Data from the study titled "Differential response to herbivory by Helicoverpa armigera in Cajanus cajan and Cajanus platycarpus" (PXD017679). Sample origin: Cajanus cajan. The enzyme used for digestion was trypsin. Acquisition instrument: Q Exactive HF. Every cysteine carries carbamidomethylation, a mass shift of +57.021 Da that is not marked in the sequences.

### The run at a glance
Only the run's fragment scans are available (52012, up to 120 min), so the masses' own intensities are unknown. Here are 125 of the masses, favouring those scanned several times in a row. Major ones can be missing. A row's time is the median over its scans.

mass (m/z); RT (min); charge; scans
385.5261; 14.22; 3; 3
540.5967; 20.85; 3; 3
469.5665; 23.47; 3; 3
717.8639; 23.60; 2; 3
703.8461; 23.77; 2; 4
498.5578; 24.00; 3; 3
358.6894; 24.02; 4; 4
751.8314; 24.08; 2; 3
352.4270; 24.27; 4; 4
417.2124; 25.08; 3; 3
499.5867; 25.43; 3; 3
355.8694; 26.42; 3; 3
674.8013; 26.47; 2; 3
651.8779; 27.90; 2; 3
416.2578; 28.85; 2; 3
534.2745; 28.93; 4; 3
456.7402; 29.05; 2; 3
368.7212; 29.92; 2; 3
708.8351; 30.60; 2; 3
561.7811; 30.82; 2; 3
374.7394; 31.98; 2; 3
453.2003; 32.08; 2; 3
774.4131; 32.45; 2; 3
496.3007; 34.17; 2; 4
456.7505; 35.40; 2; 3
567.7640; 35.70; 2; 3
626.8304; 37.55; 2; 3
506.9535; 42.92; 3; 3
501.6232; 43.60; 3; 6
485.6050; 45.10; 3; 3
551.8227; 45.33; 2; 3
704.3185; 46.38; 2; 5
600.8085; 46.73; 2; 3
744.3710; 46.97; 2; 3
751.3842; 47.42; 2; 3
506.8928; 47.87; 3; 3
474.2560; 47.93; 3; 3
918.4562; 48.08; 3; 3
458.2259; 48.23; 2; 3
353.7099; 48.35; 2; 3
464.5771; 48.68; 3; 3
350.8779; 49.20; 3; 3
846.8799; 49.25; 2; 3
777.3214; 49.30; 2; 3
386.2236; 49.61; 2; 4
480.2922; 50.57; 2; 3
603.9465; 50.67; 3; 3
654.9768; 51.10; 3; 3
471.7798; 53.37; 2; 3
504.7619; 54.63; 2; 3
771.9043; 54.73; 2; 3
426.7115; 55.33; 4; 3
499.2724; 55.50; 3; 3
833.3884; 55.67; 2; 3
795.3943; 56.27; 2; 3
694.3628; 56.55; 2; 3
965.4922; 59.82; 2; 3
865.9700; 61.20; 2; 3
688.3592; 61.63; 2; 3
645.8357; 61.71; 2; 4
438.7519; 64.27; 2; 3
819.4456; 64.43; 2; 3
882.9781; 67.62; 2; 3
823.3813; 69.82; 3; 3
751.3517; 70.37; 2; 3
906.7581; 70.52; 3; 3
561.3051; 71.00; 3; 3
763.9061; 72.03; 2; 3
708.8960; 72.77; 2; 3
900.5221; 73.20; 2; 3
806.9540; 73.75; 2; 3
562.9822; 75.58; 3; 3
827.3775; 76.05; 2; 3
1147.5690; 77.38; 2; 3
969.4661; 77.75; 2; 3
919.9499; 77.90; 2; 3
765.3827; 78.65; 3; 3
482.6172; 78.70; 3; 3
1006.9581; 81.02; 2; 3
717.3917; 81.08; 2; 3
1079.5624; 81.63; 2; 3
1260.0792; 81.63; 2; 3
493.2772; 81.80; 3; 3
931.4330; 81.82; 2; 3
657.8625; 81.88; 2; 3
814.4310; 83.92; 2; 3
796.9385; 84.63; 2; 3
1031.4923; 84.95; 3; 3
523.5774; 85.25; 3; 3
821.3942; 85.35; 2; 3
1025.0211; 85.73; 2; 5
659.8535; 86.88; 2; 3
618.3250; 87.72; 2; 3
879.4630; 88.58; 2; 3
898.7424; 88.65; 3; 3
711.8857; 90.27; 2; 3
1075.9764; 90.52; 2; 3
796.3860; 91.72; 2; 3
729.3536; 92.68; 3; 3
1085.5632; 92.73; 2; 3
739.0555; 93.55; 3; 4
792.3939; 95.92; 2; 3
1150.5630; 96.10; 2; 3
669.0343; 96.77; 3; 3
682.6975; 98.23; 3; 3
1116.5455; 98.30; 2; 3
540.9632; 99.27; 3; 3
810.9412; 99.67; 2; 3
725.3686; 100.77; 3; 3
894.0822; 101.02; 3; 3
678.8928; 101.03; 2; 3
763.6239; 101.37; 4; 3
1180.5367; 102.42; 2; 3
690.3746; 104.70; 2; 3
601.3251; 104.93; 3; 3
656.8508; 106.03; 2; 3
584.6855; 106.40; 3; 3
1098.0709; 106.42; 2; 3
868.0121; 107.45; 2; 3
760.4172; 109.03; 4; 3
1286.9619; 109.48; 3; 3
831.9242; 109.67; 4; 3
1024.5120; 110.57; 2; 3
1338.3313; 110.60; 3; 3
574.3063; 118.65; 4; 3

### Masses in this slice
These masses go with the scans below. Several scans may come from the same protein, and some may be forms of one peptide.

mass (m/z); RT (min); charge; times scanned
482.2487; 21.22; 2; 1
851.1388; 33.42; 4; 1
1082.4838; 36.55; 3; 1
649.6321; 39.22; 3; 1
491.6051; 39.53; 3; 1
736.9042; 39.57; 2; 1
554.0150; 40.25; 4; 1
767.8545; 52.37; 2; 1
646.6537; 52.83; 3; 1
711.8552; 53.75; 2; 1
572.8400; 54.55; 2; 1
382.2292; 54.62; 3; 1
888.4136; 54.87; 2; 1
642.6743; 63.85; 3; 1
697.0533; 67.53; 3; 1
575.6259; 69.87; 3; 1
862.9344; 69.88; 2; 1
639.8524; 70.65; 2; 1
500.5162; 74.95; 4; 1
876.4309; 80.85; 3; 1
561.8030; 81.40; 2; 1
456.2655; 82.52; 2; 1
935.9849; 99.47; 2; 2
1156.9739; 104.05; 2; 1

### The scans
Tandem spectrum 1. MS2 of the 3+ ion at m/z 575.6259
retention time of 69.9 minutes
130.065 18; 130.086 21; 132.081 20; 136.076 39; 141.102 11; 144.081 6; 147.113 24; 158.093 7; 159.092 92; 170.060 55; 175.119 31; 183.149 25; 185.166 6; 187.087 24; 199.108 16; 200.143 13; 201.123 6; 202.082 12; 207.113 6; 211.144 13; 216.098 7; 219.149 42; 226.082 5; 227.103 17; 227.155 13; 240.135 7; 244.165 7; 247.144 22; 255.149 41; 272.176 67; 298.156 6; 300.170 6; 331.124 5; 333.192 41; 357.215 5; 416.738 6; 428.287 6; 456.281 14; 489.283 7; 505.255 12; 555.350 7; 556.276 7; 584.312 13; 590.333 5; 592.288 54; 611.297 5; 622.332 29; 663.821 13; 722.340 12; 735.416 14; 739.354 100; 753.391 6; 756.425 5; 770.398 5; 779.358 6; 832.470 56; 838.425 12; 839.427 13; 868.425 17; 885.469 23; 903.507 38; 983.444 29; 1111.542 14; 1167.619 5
Ions assigned: imm(W) 159.092, a2 272.176, y2 333.192, imm(Y) 136.076, y8 983.444, y1 147.113, y1-NH3 130.086, y7 868.425, y9 1111.542, y11 2+ 663.821, y4 489.283, y9 2+ 556.276, y6 753.391, b2 300.170, y10-H2O 2+ 611.297, y5 590.333
Peptide matches:
#1 WIVSQKDDYTGVWK	confident
Source protein: Calnexin homolog (KK1_029285, A0A151S2C8)

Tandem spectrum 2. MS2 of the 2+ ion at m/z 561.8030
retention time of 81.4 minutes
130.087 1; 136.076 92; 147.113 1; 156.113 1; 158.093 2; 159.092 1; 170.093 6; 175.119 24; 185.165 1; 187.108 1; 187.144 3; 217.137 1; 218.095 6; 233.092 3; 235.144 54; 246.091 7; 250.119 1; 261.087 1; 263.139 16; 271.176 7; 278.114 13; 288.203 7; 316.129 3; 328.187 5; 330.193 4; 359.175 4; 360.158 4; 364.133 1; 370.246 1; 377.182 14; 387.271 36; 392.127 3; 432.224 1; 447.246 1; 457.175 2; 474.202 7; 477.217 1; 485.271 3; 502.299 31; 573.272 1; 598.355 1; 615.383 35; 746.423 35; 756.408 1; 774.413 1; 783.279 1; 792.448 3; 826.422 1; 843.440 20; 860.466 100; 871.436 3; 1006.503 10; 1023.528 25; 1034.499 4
Ions assigned: y7 860.466, imm(Y) 136.076, a2 235.144, y3 387.271, y6 746.423, y5 615.383, y4 502.299, y8 1023.528, y1 175.119, y7-NH3 843.440, b2 263.139, b3 377.182, int YN 278.114, y8-NH3 1006.503, int NM 246.091, y2 288.203, int NMID 474.202, y2-NH3 271.176, int NM-CO 218.095, int IDV 328.187, b3-H2O 359.175, b3-NH3 360.158, y4-NH3 485.271, y1-NH3 158.093, y3-NH3 370.246, y5-NH3 598.355, int YN-CO 250.119
Peptide matches:
#1 VYNMIDVLR	confident
Source protein: 4-hydroxy-tetrahydrodipicolinate reductase (KK1_003919, A0A151SSD4)

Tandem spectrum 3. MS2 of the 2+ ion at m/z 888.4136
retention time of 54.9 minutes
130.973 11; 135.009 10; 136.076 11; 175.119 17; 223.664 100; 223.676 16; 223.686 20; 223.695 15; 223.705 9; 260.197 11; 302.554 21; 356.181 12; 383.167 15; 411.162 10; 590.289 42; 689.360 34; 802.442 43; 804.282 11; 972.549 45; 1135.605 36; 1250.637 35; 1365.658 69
Ions assigned: y12 1365.658, y9 972.549, y7 802.442, y5 590.289, y10 1135.605, y11 1250.637, y6 689.360, y1 175.119, a4 383.167, imm(Y) 136.076, b7 804.282, b4 411.162
Peptide matches:
#1 SEGHDDYGLLVSEQAR	confident
Source protein: a variant or close relative of Calnexin homolog (KK1_029285, A0A151S2C8)

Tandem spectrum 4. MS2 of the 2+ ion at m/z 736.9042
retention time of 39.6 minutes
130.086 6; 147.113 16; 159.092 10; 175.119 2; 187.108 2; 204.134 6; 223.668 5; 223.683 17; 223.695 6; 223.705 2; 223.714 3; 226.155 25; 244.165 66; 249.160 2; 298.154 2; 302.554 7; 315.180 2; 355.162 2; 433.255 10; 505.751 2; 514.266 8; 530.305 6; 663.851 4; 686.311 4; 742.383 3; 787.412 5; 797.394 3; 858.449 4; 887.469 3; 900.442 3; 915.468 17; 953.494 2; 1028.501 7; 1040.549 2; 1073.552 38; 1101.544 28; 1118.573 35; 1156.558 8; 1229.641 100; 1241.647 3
Ions assigned: b10 1229.641, y2 244.165, a9 1073.552, b9 1101.544, y2-H2O 226.155, b8 915.468, y1 147.113, imm(W) 159.092, b3 433.255, b4 530.305, y1-NH3 130.086, b6 787.412, b7 858.449, b11 2+ 663.851, a8 887.469, y9 1040.549, int WK 315.180, int PQE 355.162, a2 249.160
Peptide matches:
#1 YLRPQEAGWKPK	confident
Source protein: Calnexin homolog (KK1_029285, A0A151S2C8)

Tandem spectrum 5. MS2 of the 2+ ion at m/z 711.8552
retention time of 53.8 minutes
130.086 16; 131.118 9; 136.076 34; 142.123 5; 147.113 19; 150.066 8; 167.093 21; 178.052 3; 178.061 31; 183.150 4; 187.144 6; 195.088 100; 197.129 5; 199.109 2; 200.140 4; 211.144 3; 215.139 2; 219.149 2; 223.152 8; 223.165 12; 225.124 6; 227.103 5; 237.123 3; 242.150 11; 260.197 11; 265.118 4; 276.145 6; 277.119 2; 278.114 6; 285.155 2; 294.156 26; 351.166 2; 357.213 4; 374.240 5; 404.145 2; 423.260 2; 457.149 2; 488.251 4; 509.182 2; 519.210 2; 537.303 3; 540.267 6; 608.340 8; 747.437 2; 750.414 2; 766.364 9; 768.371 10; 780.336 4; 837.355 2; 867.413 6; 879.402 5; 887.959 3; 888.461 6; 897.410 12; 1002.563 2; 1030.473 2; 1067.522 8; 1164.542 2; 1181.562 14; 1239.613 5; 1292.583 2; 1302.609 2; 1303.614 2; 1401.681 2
Ions assigned: imm(Y) 136.076, y1 147.113, y1-NH3 130.086, y11 1181.562, y8 897.410, y2 260.197, b2 242.150, y7 768.371, y10 1067.522, y6 608.340, b2-NH3 225.124, y8-H2O 879.402, int NGL 285.155, y3 423.260, y11-NH3 1164.542, y12-NH3 1292.583
Peptide matches:
#1 LQNGLECGGAYLK	likely
#2 LQNGLECGGAYIK	unlikely
Source protein: Calnexin homolog (KK1_029285, A0A151S2C8)
Probable second peptide in the scan: GHVFEEM[Oxidation]QRPGTPLYNIK, charge 3, m/z 711.36; its peaks: b2 195.088, b3 294.156, y3 374.240, y4 537.303, y6 747.437, y9 1002.563

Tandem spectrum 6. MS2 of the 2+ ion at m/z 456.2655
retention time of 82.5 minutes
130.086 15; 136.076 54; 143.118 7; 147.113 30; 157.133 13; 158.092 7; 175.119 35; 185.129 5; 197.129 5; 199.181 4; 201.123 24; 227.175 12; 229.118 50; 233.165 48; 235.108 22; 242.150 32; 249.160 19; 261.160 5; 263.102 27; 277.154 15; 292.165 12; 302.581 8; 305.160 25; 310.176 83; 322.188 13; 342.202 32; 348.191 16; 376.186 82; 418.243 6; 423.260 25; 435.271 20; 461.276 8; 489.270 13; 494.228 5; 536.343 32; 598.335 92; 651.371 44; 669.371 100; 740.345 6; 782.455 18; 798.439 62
Ions assigned: y2 310.176, b3 376.186, y6 798.439, imm(Y) 136.076, int DL 229.118, a2 233.165, y5 651.371, int DLL 342.202, y4 536.343, y1 147.113, int FD 263.102, y3 423.260, int DL-CO 201.123, int FD-CO 235.108, int LY-CO 249.160, a3 348.191, y1-NH3 130.086, int LY 277.154, b4 489.270, y2-H2O 292.165, int LL 227.175, a4 461.276, b2 261.160, int LL-CO 199.181
Peptide matches:
#1 IFDLLYK	confident
Source protein: Calnexin homolog (KK1_029285, A0A151S2C8)

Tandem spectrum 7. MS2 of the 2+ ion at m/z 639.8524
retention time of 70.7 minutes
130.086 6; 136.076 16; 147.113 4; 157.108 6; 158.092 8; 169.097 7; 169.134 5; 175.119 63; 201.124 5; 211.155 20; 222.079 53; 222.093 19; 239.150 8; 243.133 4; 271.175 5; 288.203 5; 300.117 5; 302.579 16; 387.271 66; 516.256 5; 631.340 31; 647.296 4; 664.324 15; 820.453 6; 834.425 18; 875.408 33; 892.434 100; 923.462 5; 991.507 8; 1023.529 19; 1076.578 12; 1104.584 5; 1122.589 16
Against scan 2, the neutral mass is about 156.10 Da heavier. Shared peaks include scan 2's y1, y2, y3 and y8.
Ions assigned: b7 892.434, y3 387.271, y1 175.119, b7-NH3 875.408, prec-NH3 2+ 631.340, y8 1023.529, imm(Y) 136.076, y9 1122.589, b5 664.324, b8 991.507, y1-NH3 158.092, b2-NH3 239.150, y1-H2O 157.108, b9 1104.584, y2-NH3 271.175, b4-NH3 516.256, y2 288.203, b5-NH3 647.296
Peptide matches:
#1 RVYNMIDVLR	confident
Source protein: 4-hydroxy-tetrahydrodipicolinate reductase (KK1_003919, A0A151SSD4)

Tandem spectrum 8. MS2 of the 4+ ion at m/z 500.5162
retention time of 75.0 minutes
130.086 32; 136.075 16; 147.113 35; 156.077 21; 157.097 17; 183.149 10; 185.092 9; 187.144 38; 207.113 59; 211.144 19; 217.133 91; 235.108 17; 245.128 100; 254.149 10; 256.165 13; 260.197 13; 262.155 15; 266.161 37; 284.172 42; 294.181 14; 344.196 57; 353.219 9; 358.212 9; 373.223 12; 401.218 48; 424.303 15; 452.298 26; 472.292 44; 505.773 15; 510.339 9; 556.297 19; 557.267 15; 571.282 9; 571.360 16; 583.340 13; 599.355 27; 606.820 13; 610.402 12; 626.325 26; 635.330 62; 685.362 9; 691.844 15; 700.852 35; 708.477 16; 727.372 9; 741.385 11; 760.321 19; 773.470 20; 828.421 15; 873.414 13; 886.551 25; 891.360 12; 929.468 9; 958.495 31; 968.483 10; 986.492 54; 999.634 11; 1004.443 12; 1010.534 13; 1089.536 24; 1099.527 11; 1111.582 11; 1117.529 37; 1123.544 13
Ions assigned: y12 2+ 635.330, int VPF 344.196, int GVPF 401.218, y2 284.172, y2-H2O 266.161, y1 147.113, y13 2+ 700.852, y1-NH3 130.086, b6 599.355, y12-H2O 2+ 626.325, y10 2+ 556.297, b2 157.097, a6 571.360, y9 2+ 505.773, y13-H2O 2+ 691.844, b3 256.165, y11 2+ 606.820, y9 1010.534, y14-H2O 2+ 741.385, y10 1111.582, int GVP 254.149, y4 510.339, b4 353.219
Peptide matches:
#1 VGVPFVMGTTGGDRDLLHK	confident
Source protein: 4-hydroxy-tetrahydrodipicolinate reductase (KK1_003919, A0A151SSD4)

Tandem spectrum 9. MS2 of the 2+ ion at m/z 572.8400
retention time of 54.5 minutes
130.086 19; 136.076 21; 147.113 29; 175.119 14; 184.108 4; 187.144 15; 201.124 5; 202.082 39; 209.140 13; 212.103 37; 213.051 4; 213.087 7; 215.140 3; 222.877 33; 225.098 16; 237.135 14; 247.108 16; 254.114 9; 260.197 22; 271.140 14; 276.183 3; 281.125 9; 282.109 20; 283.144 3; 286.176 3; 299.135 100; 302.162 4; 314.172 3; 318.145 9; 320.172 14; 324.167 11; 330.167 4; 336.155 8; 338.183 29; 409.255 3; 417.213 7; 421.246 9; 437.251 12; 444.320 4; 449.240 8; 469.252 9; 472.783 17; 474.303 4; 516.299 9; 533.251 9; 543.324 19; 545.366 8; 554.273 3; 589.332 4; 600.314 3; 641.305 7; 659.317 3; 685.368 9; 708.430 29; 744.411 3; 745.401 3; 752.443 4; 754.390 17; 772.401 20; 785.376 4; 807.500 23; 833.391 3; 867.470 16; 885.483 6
Ions assigned: y6 708.430, y1 147.113, b3 338.183, y7 807.500, y2 260.197, imm(Y) 136.076, b7 772.401, y1-NH3 130.086, y8 2+ 472.783, b7-H2O 754.390, b8-H2O 867.470, b3-H2O 320.172, b4 437.251, int SHV 324.167, y9 2+ 516.299, int YTA-H2O 318.145, y5 545.366, int YTAI 449.240, int YTA 336.155, b8 885.483, b2 201.124, y4 444.320, a4 409.255, b5 600.314, int TAI 286.176
Peptide matches:
#1 LSHVYTAILK	confident
Source protein: Calnexin homolog (KK1_029285, A0A151S2C8)

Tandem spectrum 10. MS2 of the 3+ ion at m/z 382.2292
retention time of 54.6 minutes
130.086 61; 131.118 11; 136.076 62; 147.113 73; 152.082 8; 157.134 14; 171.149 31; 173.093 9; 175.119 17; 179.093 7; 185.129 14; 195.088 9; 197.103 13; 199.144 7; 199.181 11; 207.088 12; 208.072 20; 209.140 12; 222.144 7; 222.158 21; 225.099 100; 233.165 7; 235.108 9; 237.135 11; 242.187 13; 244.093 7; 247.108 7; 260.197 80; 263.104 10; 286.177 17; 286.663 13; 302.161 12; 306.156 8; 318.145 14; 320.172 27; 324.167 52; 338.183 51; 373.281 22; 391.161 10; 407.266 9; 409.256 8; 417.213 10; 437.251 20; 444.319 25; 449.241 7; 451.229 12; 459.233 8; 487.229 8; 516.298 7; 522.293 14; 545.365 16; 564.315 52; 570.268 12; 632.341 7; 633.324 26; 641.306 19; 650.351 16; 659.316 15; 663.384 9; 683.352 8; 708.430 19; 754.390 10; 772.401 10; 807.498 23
Same neutral mass as scan 9, at another charge and at about the same time. The peaks in common include scan 9's b7, y1, y2, y4, y5, y6, y7 and y9 2+.
Ions assigned: int SH 225.099, y2 260.197, y1 147.113, imm(Y) 136.076, y1-NH3 130.086, int SHV 324.167, b3 338.183, b3-H2O 320.172, y4 444.319, y7 807.498, y3 373.281, b4 437.251, y6 708.430, int TAI 286.177, y5 545.365, int AI 185.129, int AI-CO 157.134, int SH-CO 197.103, y2-H2O 242.187, int HV-CO 209.140, int SH-H2O 207.088, int HV 237.135, b7 772.401, b7-H2O 754.390, int TA 173.093, a4 409.256, int SHV-H2O 306.156, b6-H2O 683.352, int SHVY 487.229, int YTAI 449.241, y9 2+ 516.298
Peptide matches:
#1 LSHVYTAILK	confident
Source protein: Calnexin homolog (KK1_029285, A0A151S2C8)

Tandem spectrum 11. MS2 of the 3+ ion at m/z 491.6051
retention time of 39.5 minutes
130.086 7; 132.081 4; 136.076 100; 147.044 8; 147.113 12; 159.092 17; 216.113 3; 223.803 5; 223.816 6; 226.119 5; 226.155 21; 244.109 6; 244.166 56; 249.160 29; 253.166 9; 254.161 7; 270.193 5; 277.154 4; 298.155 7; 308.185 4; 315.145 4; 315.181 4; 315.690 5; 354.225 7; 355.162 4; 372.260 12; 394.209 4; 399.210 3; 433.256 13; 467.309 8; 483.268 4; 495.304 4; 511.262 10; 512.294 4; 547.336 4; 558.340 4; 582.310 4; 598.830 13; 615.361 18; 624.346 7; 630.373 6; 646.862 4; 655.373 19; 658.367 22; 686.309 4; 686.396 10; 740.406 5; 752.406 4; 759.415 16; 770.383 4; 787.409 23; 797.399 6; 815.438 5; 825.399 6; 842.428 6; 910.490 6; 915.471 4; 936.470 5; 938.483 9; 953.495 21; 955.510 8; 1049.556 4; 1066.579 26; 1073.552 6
The same neutral mass as scan 4, in a different charge state and at about the same time. Shared peaks include that scan's b3, b6, b8, y1 and y2.
Ions assigned: imm(Y) 136.076, y2 244.166, a2 249.160, b6 787.409, b5 658.367, y2-H2O 226.155, y11 2+ 655.373, y5 615.361, imm(W) 159.092, a6 759.415, b3 433.256, y10 2+ 598.830, y3 372.260, y1 147.113, y6 686.396, int RPQE 511.262, int RP 254.161, y1-NH3 130.086, a5 630.373, int GW 244.109, y7 815.438, int PQ 226.119, int LR 270.193, b6 2+ 394.209, b2 277.154, b4-H2O 512.294, b8 915.471, y11-NH3 2+ 646.862, int AGW 315.145, int WK 315.181, int LRPQ 495.304, int PQE 355.162, y4 558.340, b6-NH3 770.383, y5 2+ 308.185, int GW-CO 216.113
Peptide matches:
#1 YLRPQEAGWKPK	confident
Source protein: Calnexin homolog (KK1_029285, A0A151S2C8)

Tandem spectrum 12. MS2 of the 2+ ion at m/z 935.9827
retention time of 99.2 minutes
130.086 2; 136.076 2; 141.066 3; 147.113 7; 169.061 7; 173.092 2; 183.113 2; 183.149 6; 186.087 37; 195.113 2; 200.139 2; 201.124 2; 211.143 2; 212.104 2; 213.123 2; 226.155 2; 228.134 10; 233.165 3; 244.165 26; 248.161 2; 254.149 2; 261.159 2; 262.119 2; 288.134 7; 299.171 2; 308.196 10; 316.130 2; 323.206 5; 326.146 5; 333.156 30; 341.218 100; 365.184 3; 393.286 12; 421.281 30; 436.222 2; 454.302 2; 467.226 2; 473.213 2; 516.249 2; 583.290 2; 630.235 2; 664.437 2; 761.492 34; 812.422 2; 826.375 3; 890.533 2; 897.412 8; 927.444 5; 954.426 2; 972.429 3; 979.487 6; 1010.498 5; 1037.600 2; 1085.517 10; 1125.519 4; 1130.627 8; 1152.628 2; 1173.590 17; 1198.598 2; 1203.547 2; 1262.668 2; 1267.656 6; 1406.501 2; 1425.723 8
Ions assigned: y3 341.218, b2 186.087, y7 761.492, b3 333.156, int PPLI 421.281, y2 244.165, int PPL 308.196, y13 1425.723, y1 147.113, b2-NH3 169.061, int PL-CO 183.149, y11 1267.656, y3-H2O 323.206, int FL-CO 233.165, int PL 211.143, int LS 201.124, int PP 195.113, y6 664.437, int NF 262.119, y2-H2O 226.155, int LS-H2O 183.113, y9 1037.600, y4 454.302, y1-NH3 130.086, y8 890.533, y10 1152.628, b3-NH3 316.130, int FL 261.159, b5-NH3 516.249
Peptide matches:
#1 ANFLSADDFEPPLIPPK	confident
Source protein: Calnexin homolog (KK1_029285, A0A151S2C8)
Probable second peptide in the scan: GGLATGQGTDASHVNEAIDLAENFASMK, charge 3, m/z 935.44; its peaks: b3 228.134, b4 299.171, y3 365.184, y4 436.222, y5 583.290, y7 826.375, y8 897.412, y9 1010.498, y10 1125.519

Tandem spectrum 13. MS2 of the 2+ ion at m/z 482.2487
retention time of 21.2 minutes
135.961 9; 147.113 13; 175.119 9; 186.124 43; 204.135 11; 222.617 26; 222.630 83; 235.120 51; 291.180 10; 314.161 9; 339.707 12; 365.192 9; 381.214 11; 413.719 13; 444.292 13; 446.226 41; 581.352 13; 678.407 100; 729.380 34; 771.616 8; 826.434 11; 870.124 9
Ions assigned: b2 235.120, y4 446.226, y7 729.380, y8 2+ 413.719, y1 147.113, y8 826.434, int PPSV 381.214, b3-H2O 314.161, y7 2+ 365.192
Peptide matches:
#1 HPPSVPSDK	probable
Source protein: Calnexin homolog (KK1_029285, A0A151S2C8)

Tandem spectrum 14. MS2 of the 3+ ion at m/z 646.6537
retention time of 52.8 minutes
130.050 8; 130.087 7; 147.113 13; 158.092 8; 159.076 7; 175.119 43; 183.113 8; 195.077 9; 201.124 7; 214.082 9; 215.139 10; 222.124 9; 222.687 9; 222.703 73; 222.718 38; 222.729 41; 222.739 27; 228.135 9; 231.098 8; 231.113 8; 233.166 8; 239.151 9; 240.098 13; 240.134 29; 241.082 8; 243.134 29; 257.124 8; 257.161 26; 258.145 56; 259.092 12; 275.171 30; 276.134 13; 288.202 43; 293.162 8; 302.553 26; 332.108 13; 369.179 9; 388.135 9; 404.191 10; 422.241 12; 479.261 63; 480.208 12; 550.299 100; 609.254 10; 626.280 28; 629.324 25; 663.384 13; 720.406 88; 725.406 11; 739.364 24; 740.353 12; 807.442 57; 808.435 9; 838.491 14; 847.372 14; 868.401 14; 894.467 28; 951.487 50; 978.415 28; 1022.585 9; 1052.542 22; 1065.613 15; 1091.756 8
Ions assigned: y5 550.299, y7 720.406, y4 479.261, y8 807.442, y2-NH3 258.145, y10 951.487, y2 275.171, y4 2+ 240.134, int EL 243.134, b5-H2O 626.280, y9 894.467, b2 257.161, b6-H2O 739.364, y11 1052.542, b7-H2O 868.401, y6 663.384, y1 147.113, int FQ 276.134, int EE 259.092, y3 422.241, b6-NH3 740.353, int EL-CO 215.139, int AGFQ 404.191, b2-H2O 239.151, int EEE 388.135, b3-NH3 369.179, int ET 231.098, int EE-H2O 241.082, int TG 159.076, y1-NH3 130.087
Peptide matches:
#1 QKEEELETGSSGLAGFQK	confident
Source protein: Calnexin homolog (KK1_029285, A0A151S2C8)

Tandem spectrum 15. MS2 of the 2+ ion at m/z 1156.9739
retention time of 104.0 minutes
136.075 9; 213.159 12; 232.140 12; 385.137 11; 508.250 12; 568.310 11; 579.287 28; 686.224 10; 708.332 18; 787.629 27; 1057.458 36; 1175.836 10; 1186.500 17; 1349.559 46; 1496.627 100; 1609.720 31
Ions assigned: y12 1496.627, y11 1349.559, y9 1057.458, y13 1609.720, y5 579.287, y6 708.332, y10 1186.500, y2 232.140, y4 508.250, b4-H2O 385.137, b7-H2O 686.224, imm(Y) 136.075
Peptide matches:
#1 SEDADDAIFYESFDEAFEGR	probable
Source protein: Calnexin homolog (KK1_029285, A0A151S2C8)

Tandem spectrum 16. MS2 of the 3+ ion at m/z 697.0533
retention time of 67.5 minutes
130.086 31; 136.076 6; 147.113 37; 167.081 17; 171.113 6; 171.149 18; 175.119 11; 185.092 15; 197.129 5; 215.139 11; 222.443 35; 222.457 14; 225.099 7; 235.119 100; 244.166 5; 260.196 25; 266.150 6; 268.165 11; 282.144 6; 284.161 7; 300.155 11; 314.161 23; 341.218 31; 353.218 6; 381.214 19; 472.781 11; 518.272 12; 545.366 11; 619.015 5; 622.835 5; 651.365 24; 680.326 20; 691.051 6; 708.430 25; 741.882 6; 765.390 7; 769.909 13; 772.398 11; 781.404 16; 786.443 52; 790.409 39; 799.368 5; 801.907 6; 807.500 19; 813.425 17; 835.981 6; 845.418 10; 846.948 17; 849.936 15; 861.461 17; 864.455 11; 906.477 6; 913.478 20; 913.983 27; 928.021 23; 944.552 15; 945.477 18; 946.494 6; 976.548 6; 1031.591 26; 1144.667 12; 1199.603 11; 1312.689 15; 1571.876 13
Relative to scan 10, the neutral mass is about 944.47 Da heavier. Recurring here: scan 10's y1, y2, y5, y6 and y7.
Ions assigned: b2 235.119, y14 2+ 786.443, y1 147.113, y1-NH3 130.086, y9 1031.591, y2 260.196, y6 708.430, y18 3+ 651.365, b3-H2O 314.161, y17 2+ 928.021, int PPSV 381.214, y7 807.500, b9 945.477, int PS-H2O 167.081, b16-H2O 2+ 849.936, int PS 185.092, y8 944.552, y14 1571.876, b5 518.272, y10 1144.667, y5 545.366, y8 2+ 472.781, int SH 225.099, int PSV 284.161, b17-H2O 2+ 906.477, imm(Y) 136.076, int PPS 282.144, y15 2+ 835.981, int PSV-H2O 266.150, prec-H2O 3+ 691.051, y18 2+ 976.548, int VP 197.129, y17 3+ 619.015, b8-H2O 799.368
Peptide matches:
#1 HPPSVPSDKLSHVYTAILK	confident
Source protein: Calnexin homolog (KK1_029285, A0A151S2C8)

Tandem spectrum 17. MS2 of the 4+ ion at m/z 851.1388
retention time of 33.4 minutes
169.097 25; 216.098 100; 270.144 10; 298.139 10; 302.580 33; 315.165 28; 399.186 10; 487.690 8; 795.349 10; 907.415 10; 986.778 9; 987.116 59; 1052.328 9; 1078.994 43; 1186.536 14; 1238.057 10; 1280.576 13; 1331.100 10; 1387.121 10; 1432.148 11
Ions assigned: b2 216.098, y20 2+ 1078.994, b3 315.165, int PA 169.097, y22 2+ 1186.536, y24 2+ 1280.576, int PAET 399.186, y25 2+ 1331.100, b3-NH3 298.139, y28 3+ 986.778
Peptide matches:
#1 TNVEPAETSTSQGSAENEENKEDESAAAPPRR	possible
Source protein: Calnexin homolog (KK1_029285, A0A151S2C8), if the peptide is right

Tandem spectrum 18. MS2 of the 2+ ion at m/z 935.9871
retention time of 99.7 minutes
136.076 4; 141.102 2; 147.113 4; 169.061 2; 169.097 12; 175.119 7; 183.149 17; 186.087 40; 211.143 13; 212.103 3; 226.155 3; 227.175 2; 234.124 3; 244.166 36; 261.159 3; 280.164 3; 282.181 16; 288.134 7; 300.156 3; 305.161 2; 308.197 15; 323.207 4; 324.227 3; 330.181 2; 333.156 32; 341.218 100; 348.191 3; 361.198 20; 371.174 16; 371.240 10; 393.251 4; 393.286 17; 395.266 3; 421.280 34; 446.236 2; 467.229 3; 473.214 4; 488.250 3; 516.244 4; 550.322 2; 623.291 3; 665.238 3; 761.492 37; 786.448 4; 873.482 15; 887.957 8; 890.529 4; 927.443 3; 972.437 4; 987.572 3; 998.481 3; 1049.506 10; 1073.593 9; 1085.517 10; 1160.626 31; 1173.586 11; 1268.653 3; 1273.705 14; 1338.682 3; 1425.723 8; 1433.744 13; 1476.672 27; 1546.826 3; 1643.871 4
Same precursor as scan 12. The peaks in common include scan 12's b2, b3, y1, y2, y3, y7, y8 and y13.
Ions assigned: y3 341.218, b2 186.087, y7 761.492, y2 244.166, int PPLI 421.280, b3 333.156, int PPL 308.197, y13 1425.723, y1 147.113, y3-H2O 323.207, y8 890.529, b5-NH3 516.244, int FLS 348.191, int PLI 324.227, y2-H2O 226.155, y12 1338.682, int FLS-H2O 330.181, b2-NH3 169.061, b4 446.236, a3 305.161
Peptide matches:
#1 ANFLSADDFEPPLIPPK	confident
Source protein: Calnexin homolog (KK1_029285, A0A151S2C8)

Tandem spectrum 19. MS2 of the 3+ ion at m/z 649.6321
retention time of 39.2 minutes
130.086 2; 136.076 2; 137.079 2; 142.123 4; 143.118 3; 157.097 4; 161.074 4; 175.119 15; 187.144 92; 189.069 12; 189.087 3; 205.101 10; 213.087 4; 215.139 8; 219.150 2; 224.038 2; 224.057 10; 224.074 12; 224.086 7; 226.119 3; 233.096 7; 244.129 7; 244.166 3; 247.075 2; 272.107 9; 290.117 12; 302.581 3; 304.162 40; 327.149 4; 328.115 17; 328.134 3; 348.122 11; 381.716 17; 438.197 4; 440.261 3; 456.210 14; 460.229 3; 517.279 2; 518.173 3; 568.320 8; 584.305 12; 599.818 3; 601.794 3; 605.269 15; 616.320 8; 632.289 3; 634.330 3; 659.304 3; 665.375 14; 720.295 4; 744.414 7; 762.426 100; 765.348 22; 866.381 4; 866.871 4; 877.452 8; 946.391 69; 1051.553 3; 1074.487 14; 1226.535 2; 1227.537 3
Ions assigned: a2 187.144, y7 946.391, y2 304.162, y12 2+ 765.348, int DPD 328.115, y4 605.269, y1 175.119, y8 1074.487, int PDDK 456.210, int PDDKK 584.305, b2 215.139, int DK 244.129, y14 2+ 866.381, int DP 213.087, y5 720.295, y9 2+ 601.794, y10 2+ 659.304
Peptide matches:
#1 TISDPDDKKPEDWDER isolated at M+1	confident
Source protein: a variant or close relative of Calnexin homolog (KK1_029285, A0A151S2C8)

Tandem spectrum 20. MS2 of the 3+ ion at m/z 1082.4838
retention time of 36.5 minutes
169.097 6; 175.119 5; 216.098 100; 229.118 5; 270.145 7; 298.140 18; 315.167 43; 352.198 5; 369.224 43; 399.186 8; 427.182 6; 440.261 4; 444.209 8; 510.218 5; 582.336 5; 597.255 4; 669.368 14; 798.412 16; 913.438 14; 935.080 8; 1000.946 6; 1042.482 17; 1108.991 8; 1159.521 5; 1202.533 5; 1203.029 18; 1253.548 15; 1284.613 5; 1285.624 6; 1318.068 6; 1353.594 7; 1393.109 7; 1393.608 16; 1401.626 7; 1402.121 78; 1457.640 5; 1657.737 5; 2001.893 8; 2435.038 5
Ions assigned: b2 216.098, b3 315.167, y3 369.224, b3-NH3 298.140, y10 1042.482, y8 798.412, y27-NH3 2+ iso1 1393.608, y7 669.368, y9 913.438, int PAET 399.186, b4 444.209, y27 2+ 1401.626, y27-NH3 2+ 1393.109, y12 iso1 1285.624, int PA 169.097, b4-NH3 427.182, y19 2+ 1000.946, y3-NH3 352.198, y1 175.119, y12 1284.613, y23 2+ 1202.533, y28-NH3 2+ 1457.640, int VE 229.118, y6 582.336, y4 440.261
Peptide matches:
#1 TNVEPAETSTSQGSAENEENKEDESAAAPPR	probable
Source protein: Calnexin homolog (KK1_029285, A0A151S2C8)

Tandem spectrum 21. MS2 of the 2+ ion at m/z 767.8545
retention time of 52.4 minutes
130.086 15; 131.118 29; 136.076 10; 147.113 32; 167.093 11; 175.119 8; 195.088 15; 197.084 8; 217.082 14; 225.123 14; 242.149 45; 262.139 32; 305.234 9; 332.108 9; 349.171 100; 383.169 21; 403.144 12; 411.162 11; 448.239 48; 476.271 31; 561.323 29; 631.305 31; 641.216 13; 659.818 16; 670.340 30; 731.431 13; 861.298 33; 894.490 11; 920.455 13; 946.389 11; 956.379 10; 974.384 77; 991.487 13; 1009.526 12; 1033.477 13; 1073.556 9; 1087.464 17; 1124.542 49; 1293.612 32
Ions assigned: y3 349.171, b9 974.384, y10 1124.542, y4 448.239, b8 861.298, y1 147.113, y2 262.139, y11 2+ 631.305, y5 561.323, a4 383.169, b10 1087.464, y12 2+ 659.818, y1-NH3 130.086, int GH 195.088, b2 217.082, b6 641.216, y7 731.431, y9 1009.526, b4 411.162, a9 946.389, int GH-CO 167.093, y8 894.490, imm(Y) 136.076, b9-H2O 956.379
Peptide matches:
#1 SEGHDDYGLLVSDK	confident
Source protein: Calnexin homolog (KK1_029285, A0A151S2C8)

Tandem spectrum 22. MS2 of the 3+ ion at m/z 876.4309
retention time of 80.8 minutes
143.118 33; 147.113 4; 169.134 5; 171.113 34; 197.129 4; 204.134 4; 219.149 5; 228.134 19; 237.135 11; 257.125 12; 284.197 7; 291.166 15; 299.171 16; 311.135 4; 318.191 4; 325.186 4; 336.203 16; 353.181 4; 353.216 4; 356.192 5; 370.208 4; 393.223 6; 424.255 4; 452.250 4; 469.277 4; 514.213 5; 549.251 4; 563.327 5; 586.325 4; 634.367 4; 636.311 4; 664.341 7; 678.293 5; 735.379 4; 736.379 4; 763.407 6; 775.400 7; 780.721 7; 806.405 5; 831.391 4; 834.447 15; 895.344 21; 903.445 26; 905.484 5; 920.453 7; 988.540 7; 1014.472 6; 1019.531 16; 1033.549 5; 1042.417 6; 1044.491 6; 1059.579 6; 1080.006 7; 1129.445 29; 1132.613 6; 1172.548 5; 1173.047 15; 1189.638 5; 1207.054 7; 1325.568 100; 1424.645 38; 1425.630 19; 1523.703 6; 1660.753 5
Ions assigned: y12 1325.568, y13 1424.645, b2 171.113, a2 143.118, y10 1129.445, y8 895.344, int IN 228.134, int INA 299.171, int VHV 336.203, y3 291.166, int NAA 257.125, int VH 237.135, b3 284.197, y21 2+ 1080.006, int GVHV 393.223, y9 1042.417, y14 1523.703, y20 2+ 1044.491, y15 1660.753, y6 678.293, int VP-CO 169.134, y23 2+ 1172.548, y2 204.134, y5 549.251, b5-NH3 452.250, int INAA 370.208, int VP 197.129, y1 147.113, b5 469.277
Peptide matches:
#1 AVINAAEAAGVHVVPVSFGCEEESGK	confident
Source protein: 4-hydroxy-tetrahydrodipicolinate reductase (KK1_003919, A0A151SSD4)

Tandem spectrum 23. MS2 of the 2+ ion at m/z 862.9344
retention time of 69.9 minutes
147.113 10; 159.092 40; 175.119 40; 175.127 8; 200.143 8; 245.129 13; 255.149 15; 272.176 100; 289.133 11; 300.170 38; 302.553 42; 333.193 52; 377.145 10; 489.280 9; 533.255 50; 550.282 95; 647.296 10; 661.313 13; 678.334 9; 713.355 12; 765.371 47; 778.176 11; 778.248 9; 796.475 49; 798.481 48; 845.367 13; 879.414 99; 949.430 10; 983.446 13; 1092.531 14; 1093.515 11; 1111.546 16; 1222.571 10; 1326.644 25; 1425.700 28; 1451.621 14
Same neutral mass as scan 1, in a different charge state and at about the same time. The peaks in common include that scan's b2, y1, y2, y4, y8 and y9.
Ions assigned: a2 272.176, y2 333.193, imm(W) 159.092, b2 300.170, y12 1425.700, y11 1326.644, y9 1111.546, y8 983.446, y12 2+ 713.355, y1 147.113, y10-NH3 1222.571, y4 489.280
Peptide matches:
#1 WIVSQKDDYTGVWK	confident
Source protein: Calnexin homolog (KK1_029285, A0A151S2C8)

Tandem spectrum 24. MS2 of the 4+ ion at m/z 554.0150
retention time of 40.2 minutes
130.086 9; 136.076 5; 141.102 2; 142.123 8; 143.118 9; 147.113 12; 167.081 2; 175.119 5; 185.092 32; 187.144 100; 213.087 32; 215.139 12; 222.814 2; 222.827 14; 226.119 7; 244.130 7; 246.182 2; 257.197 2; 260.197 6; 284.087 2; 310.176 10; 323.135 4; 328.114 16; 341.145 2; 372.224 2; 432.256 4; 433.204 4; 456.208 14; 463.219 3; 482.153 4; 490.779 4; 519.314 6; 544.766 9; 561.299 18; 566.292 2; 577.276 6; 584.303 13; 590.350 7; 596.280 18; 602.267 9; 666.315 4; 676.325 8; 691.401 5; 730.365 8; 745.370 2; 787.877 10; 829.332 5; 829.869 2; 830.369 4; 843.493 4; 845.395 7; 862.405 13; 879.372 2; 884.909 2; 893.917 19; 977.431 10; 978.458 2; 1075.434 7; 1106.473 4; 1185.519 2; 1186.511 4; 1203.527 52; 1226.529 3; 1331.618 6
Ions assigned: a2 187.144, y9 1203.527, int PD-CO 185.092, int PD 213.087, y14 2+ 893.917, y14 3+ 596.280, y4 561.299, int DPD 328.114, int PDDK 456.208, y6 862.405, int PDDKK 584.303, y1 147.113, b2 215.139, y12 2+ 787.877, y7 977.431, y9 2+ 602.267, y1-NH3 130.086, y11 2+ 730.365, y5 676.325, int DK 244.130, y13 2+ 845.395, y10 1331.618, y3 432.256, b8-NH3 2+ 433.204, y10 2+ 666.315, y9-NH3 1186.511, y8 1106.473, int KK 257.197, y14-H2O 2+ 884.909, int DKK 372.224, y9-H2O 1185.519
Peptide matches:
#1 TIPDPDDKKPEDWDEREK	confident
Source protein: Calnexin homolog (KK1_029285, A0A151S2C8)

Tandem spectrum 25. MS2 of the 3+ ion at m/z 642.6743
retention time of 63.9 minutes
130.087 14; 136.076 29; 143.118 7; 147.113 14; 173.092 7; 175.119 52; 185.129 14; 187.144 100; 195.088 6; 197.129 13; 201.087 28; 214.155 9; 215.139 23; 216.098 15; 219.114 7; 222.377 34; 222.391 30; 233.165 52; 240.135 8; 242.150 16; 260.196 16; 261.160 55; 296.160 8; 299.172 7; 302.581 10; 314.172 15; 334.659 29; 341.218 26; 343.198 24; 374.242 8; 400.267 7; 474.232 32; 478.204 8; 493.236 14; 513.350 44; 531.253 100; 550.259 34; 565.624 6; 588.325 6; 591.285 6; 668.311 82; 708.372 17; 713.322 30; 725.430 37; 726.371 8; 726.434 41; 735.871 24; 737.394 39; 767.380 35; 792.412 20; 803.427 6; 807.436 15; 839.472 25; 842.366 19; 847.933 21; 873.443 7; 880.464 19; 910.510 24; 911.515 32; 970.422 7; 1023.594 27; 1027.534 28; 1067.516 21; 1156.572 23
Ions assigned: a2 187.144, y5 531.253, y6 668.311, int FL 261.160, int FL-CO 233.165, y1 175.119, y7 767.380, y4 474.232, y6 2+ 334.659, y9 1027.534, y13 2+ 735.871, b3 343.198, y10 1156.572, b2 215.139, y15-NH3 2+ 847.933, y14 2+ 792.412, y8 880.464, int LQ 242.150, b2-H2O 197.129, int LQ-CO 214.155, int QIG 299.172, int HG 195.088
Peptide matches:
#1 TLQIGEKEFLVHGPSDR	confident
Source protein: 4-hydroxy-tetrahydrodipicolinate reductase (KK1_003919, A0A151SSD4)

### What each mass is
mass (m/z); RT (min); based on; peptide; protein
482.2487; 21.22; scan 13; HPPSVPSDK; Calnexin homolog (A0A151S2C8)
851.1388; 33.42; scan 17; TNVEPAETSTSQGSAENEENKEDESAAAPPRR (uncertain); Calnexin homolog (A0A151S2C8), if the peptide is right
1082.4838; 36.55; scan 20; TNVEPAETSTSQGSAENEENKEDESAAAPPR; Calnexin homolog (A0A151S2C8)
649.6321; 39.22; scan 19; TISDPDDKKPEDWDER isolated at M+1; a variant or close relative of Calnexin homolog (A0A151S2C8)
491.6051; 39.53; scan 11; YLRPQEAGWKPK; Calnexin homolog (A0A151S2C8)
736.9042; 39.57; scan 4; YLRPQEAGWKPK; Calnexin homolog (A0A151S2C8)
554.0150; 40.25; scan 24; TIPDPDDKKPEDWDEREK; Calnexin homolog (A0A151S2C8)
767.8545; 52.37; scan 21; SEGHDDYGLLVSDK; Calnexin homolog (A0A151S2C8)
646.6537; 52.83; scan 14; QKEEELETGSSGLAGFQK; Calnexin homolog (A0A151S2C8)
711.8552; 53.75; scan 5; LQNGLECGGAYLK (I or L uncertain); Calnexin homolog (A0A151S2C8)
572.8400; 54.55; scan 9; LSHVYTAILK; Calnexin homolog (A0A151S2C8)
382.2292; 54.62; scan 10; LSHVYTAILK; Calnexin homolog (A0A151S2C8)
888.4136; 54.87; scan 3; SEGHDDYGLLVSEQAR; a variant or close relative of Calnexin homolog (A0A151S2C8)
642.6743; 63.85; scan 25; TLQIGEKEFLVHGPSDR; 4-hydroxy-tetrahydrodipicolinate reductase (A0A151SSD4)
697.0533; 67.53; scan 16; HPPSVPSDKLSHVYTAILK; Calnexin homolog (A0A151S2C8)
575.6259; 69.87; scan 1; WIVSQKDDYTGVWK; Calnexin homolog (A0A151S2C8)
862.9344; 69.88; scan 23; WIVSQKDDYTGVWK; Calnexin homolog (A0A151S2C8)
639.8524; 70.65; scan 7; RVYNMIDVLR; 4-hydroxy-tetrahydrodipicolinate reductase (A0A151SSD4)
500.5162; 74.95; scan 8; VGVPFVMGTTGGDRDLLHK; 4-hydroxy-tetrahydrodipicolinate reductase (A0A151SSD4)
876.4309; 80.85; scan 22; AVINAAEAAGVHVVPVSFGCEEESGK; 4-hydroxy-tetrahydrodipicolinate reductase (A0A151SSD4)
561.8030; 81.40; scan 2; VYNMIDVLR; 4-hydroxy-tetrahydrodipicolinate reductase (A0A151SSD4)
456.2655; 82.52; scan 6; IFDLLYK; Calnexin homolog (A0A151S2C8)
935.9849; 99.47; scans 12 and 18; ANFLSADDFEPPLIPPK; Calnexin homolog (A0A151S2C8)
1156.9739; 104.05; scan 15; SEDADDAIFYESFDEAFEGR; Calnexin homolog (A0A151S2C8)

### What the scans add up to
- Scans 1, 3, 4, 5, 6, 9, 10, 11, 12, 13, 14, 15, 16, 18, 19, 20, 21, 23 and 24: 15 peptides of Calnexin homolog (KK1_029285, A0A151S2C8) or of its close relatives. Scan 17 may belong here too.
- Scans 2, 7, 8, 22 and 25: 5 peptides of 4-hydroxy-tetrahydrodipicolinate reductase (KK1_003919, A0A151SSD4). These scans cover residues 4-46, 81-99 and 250-259 of its 264 residues.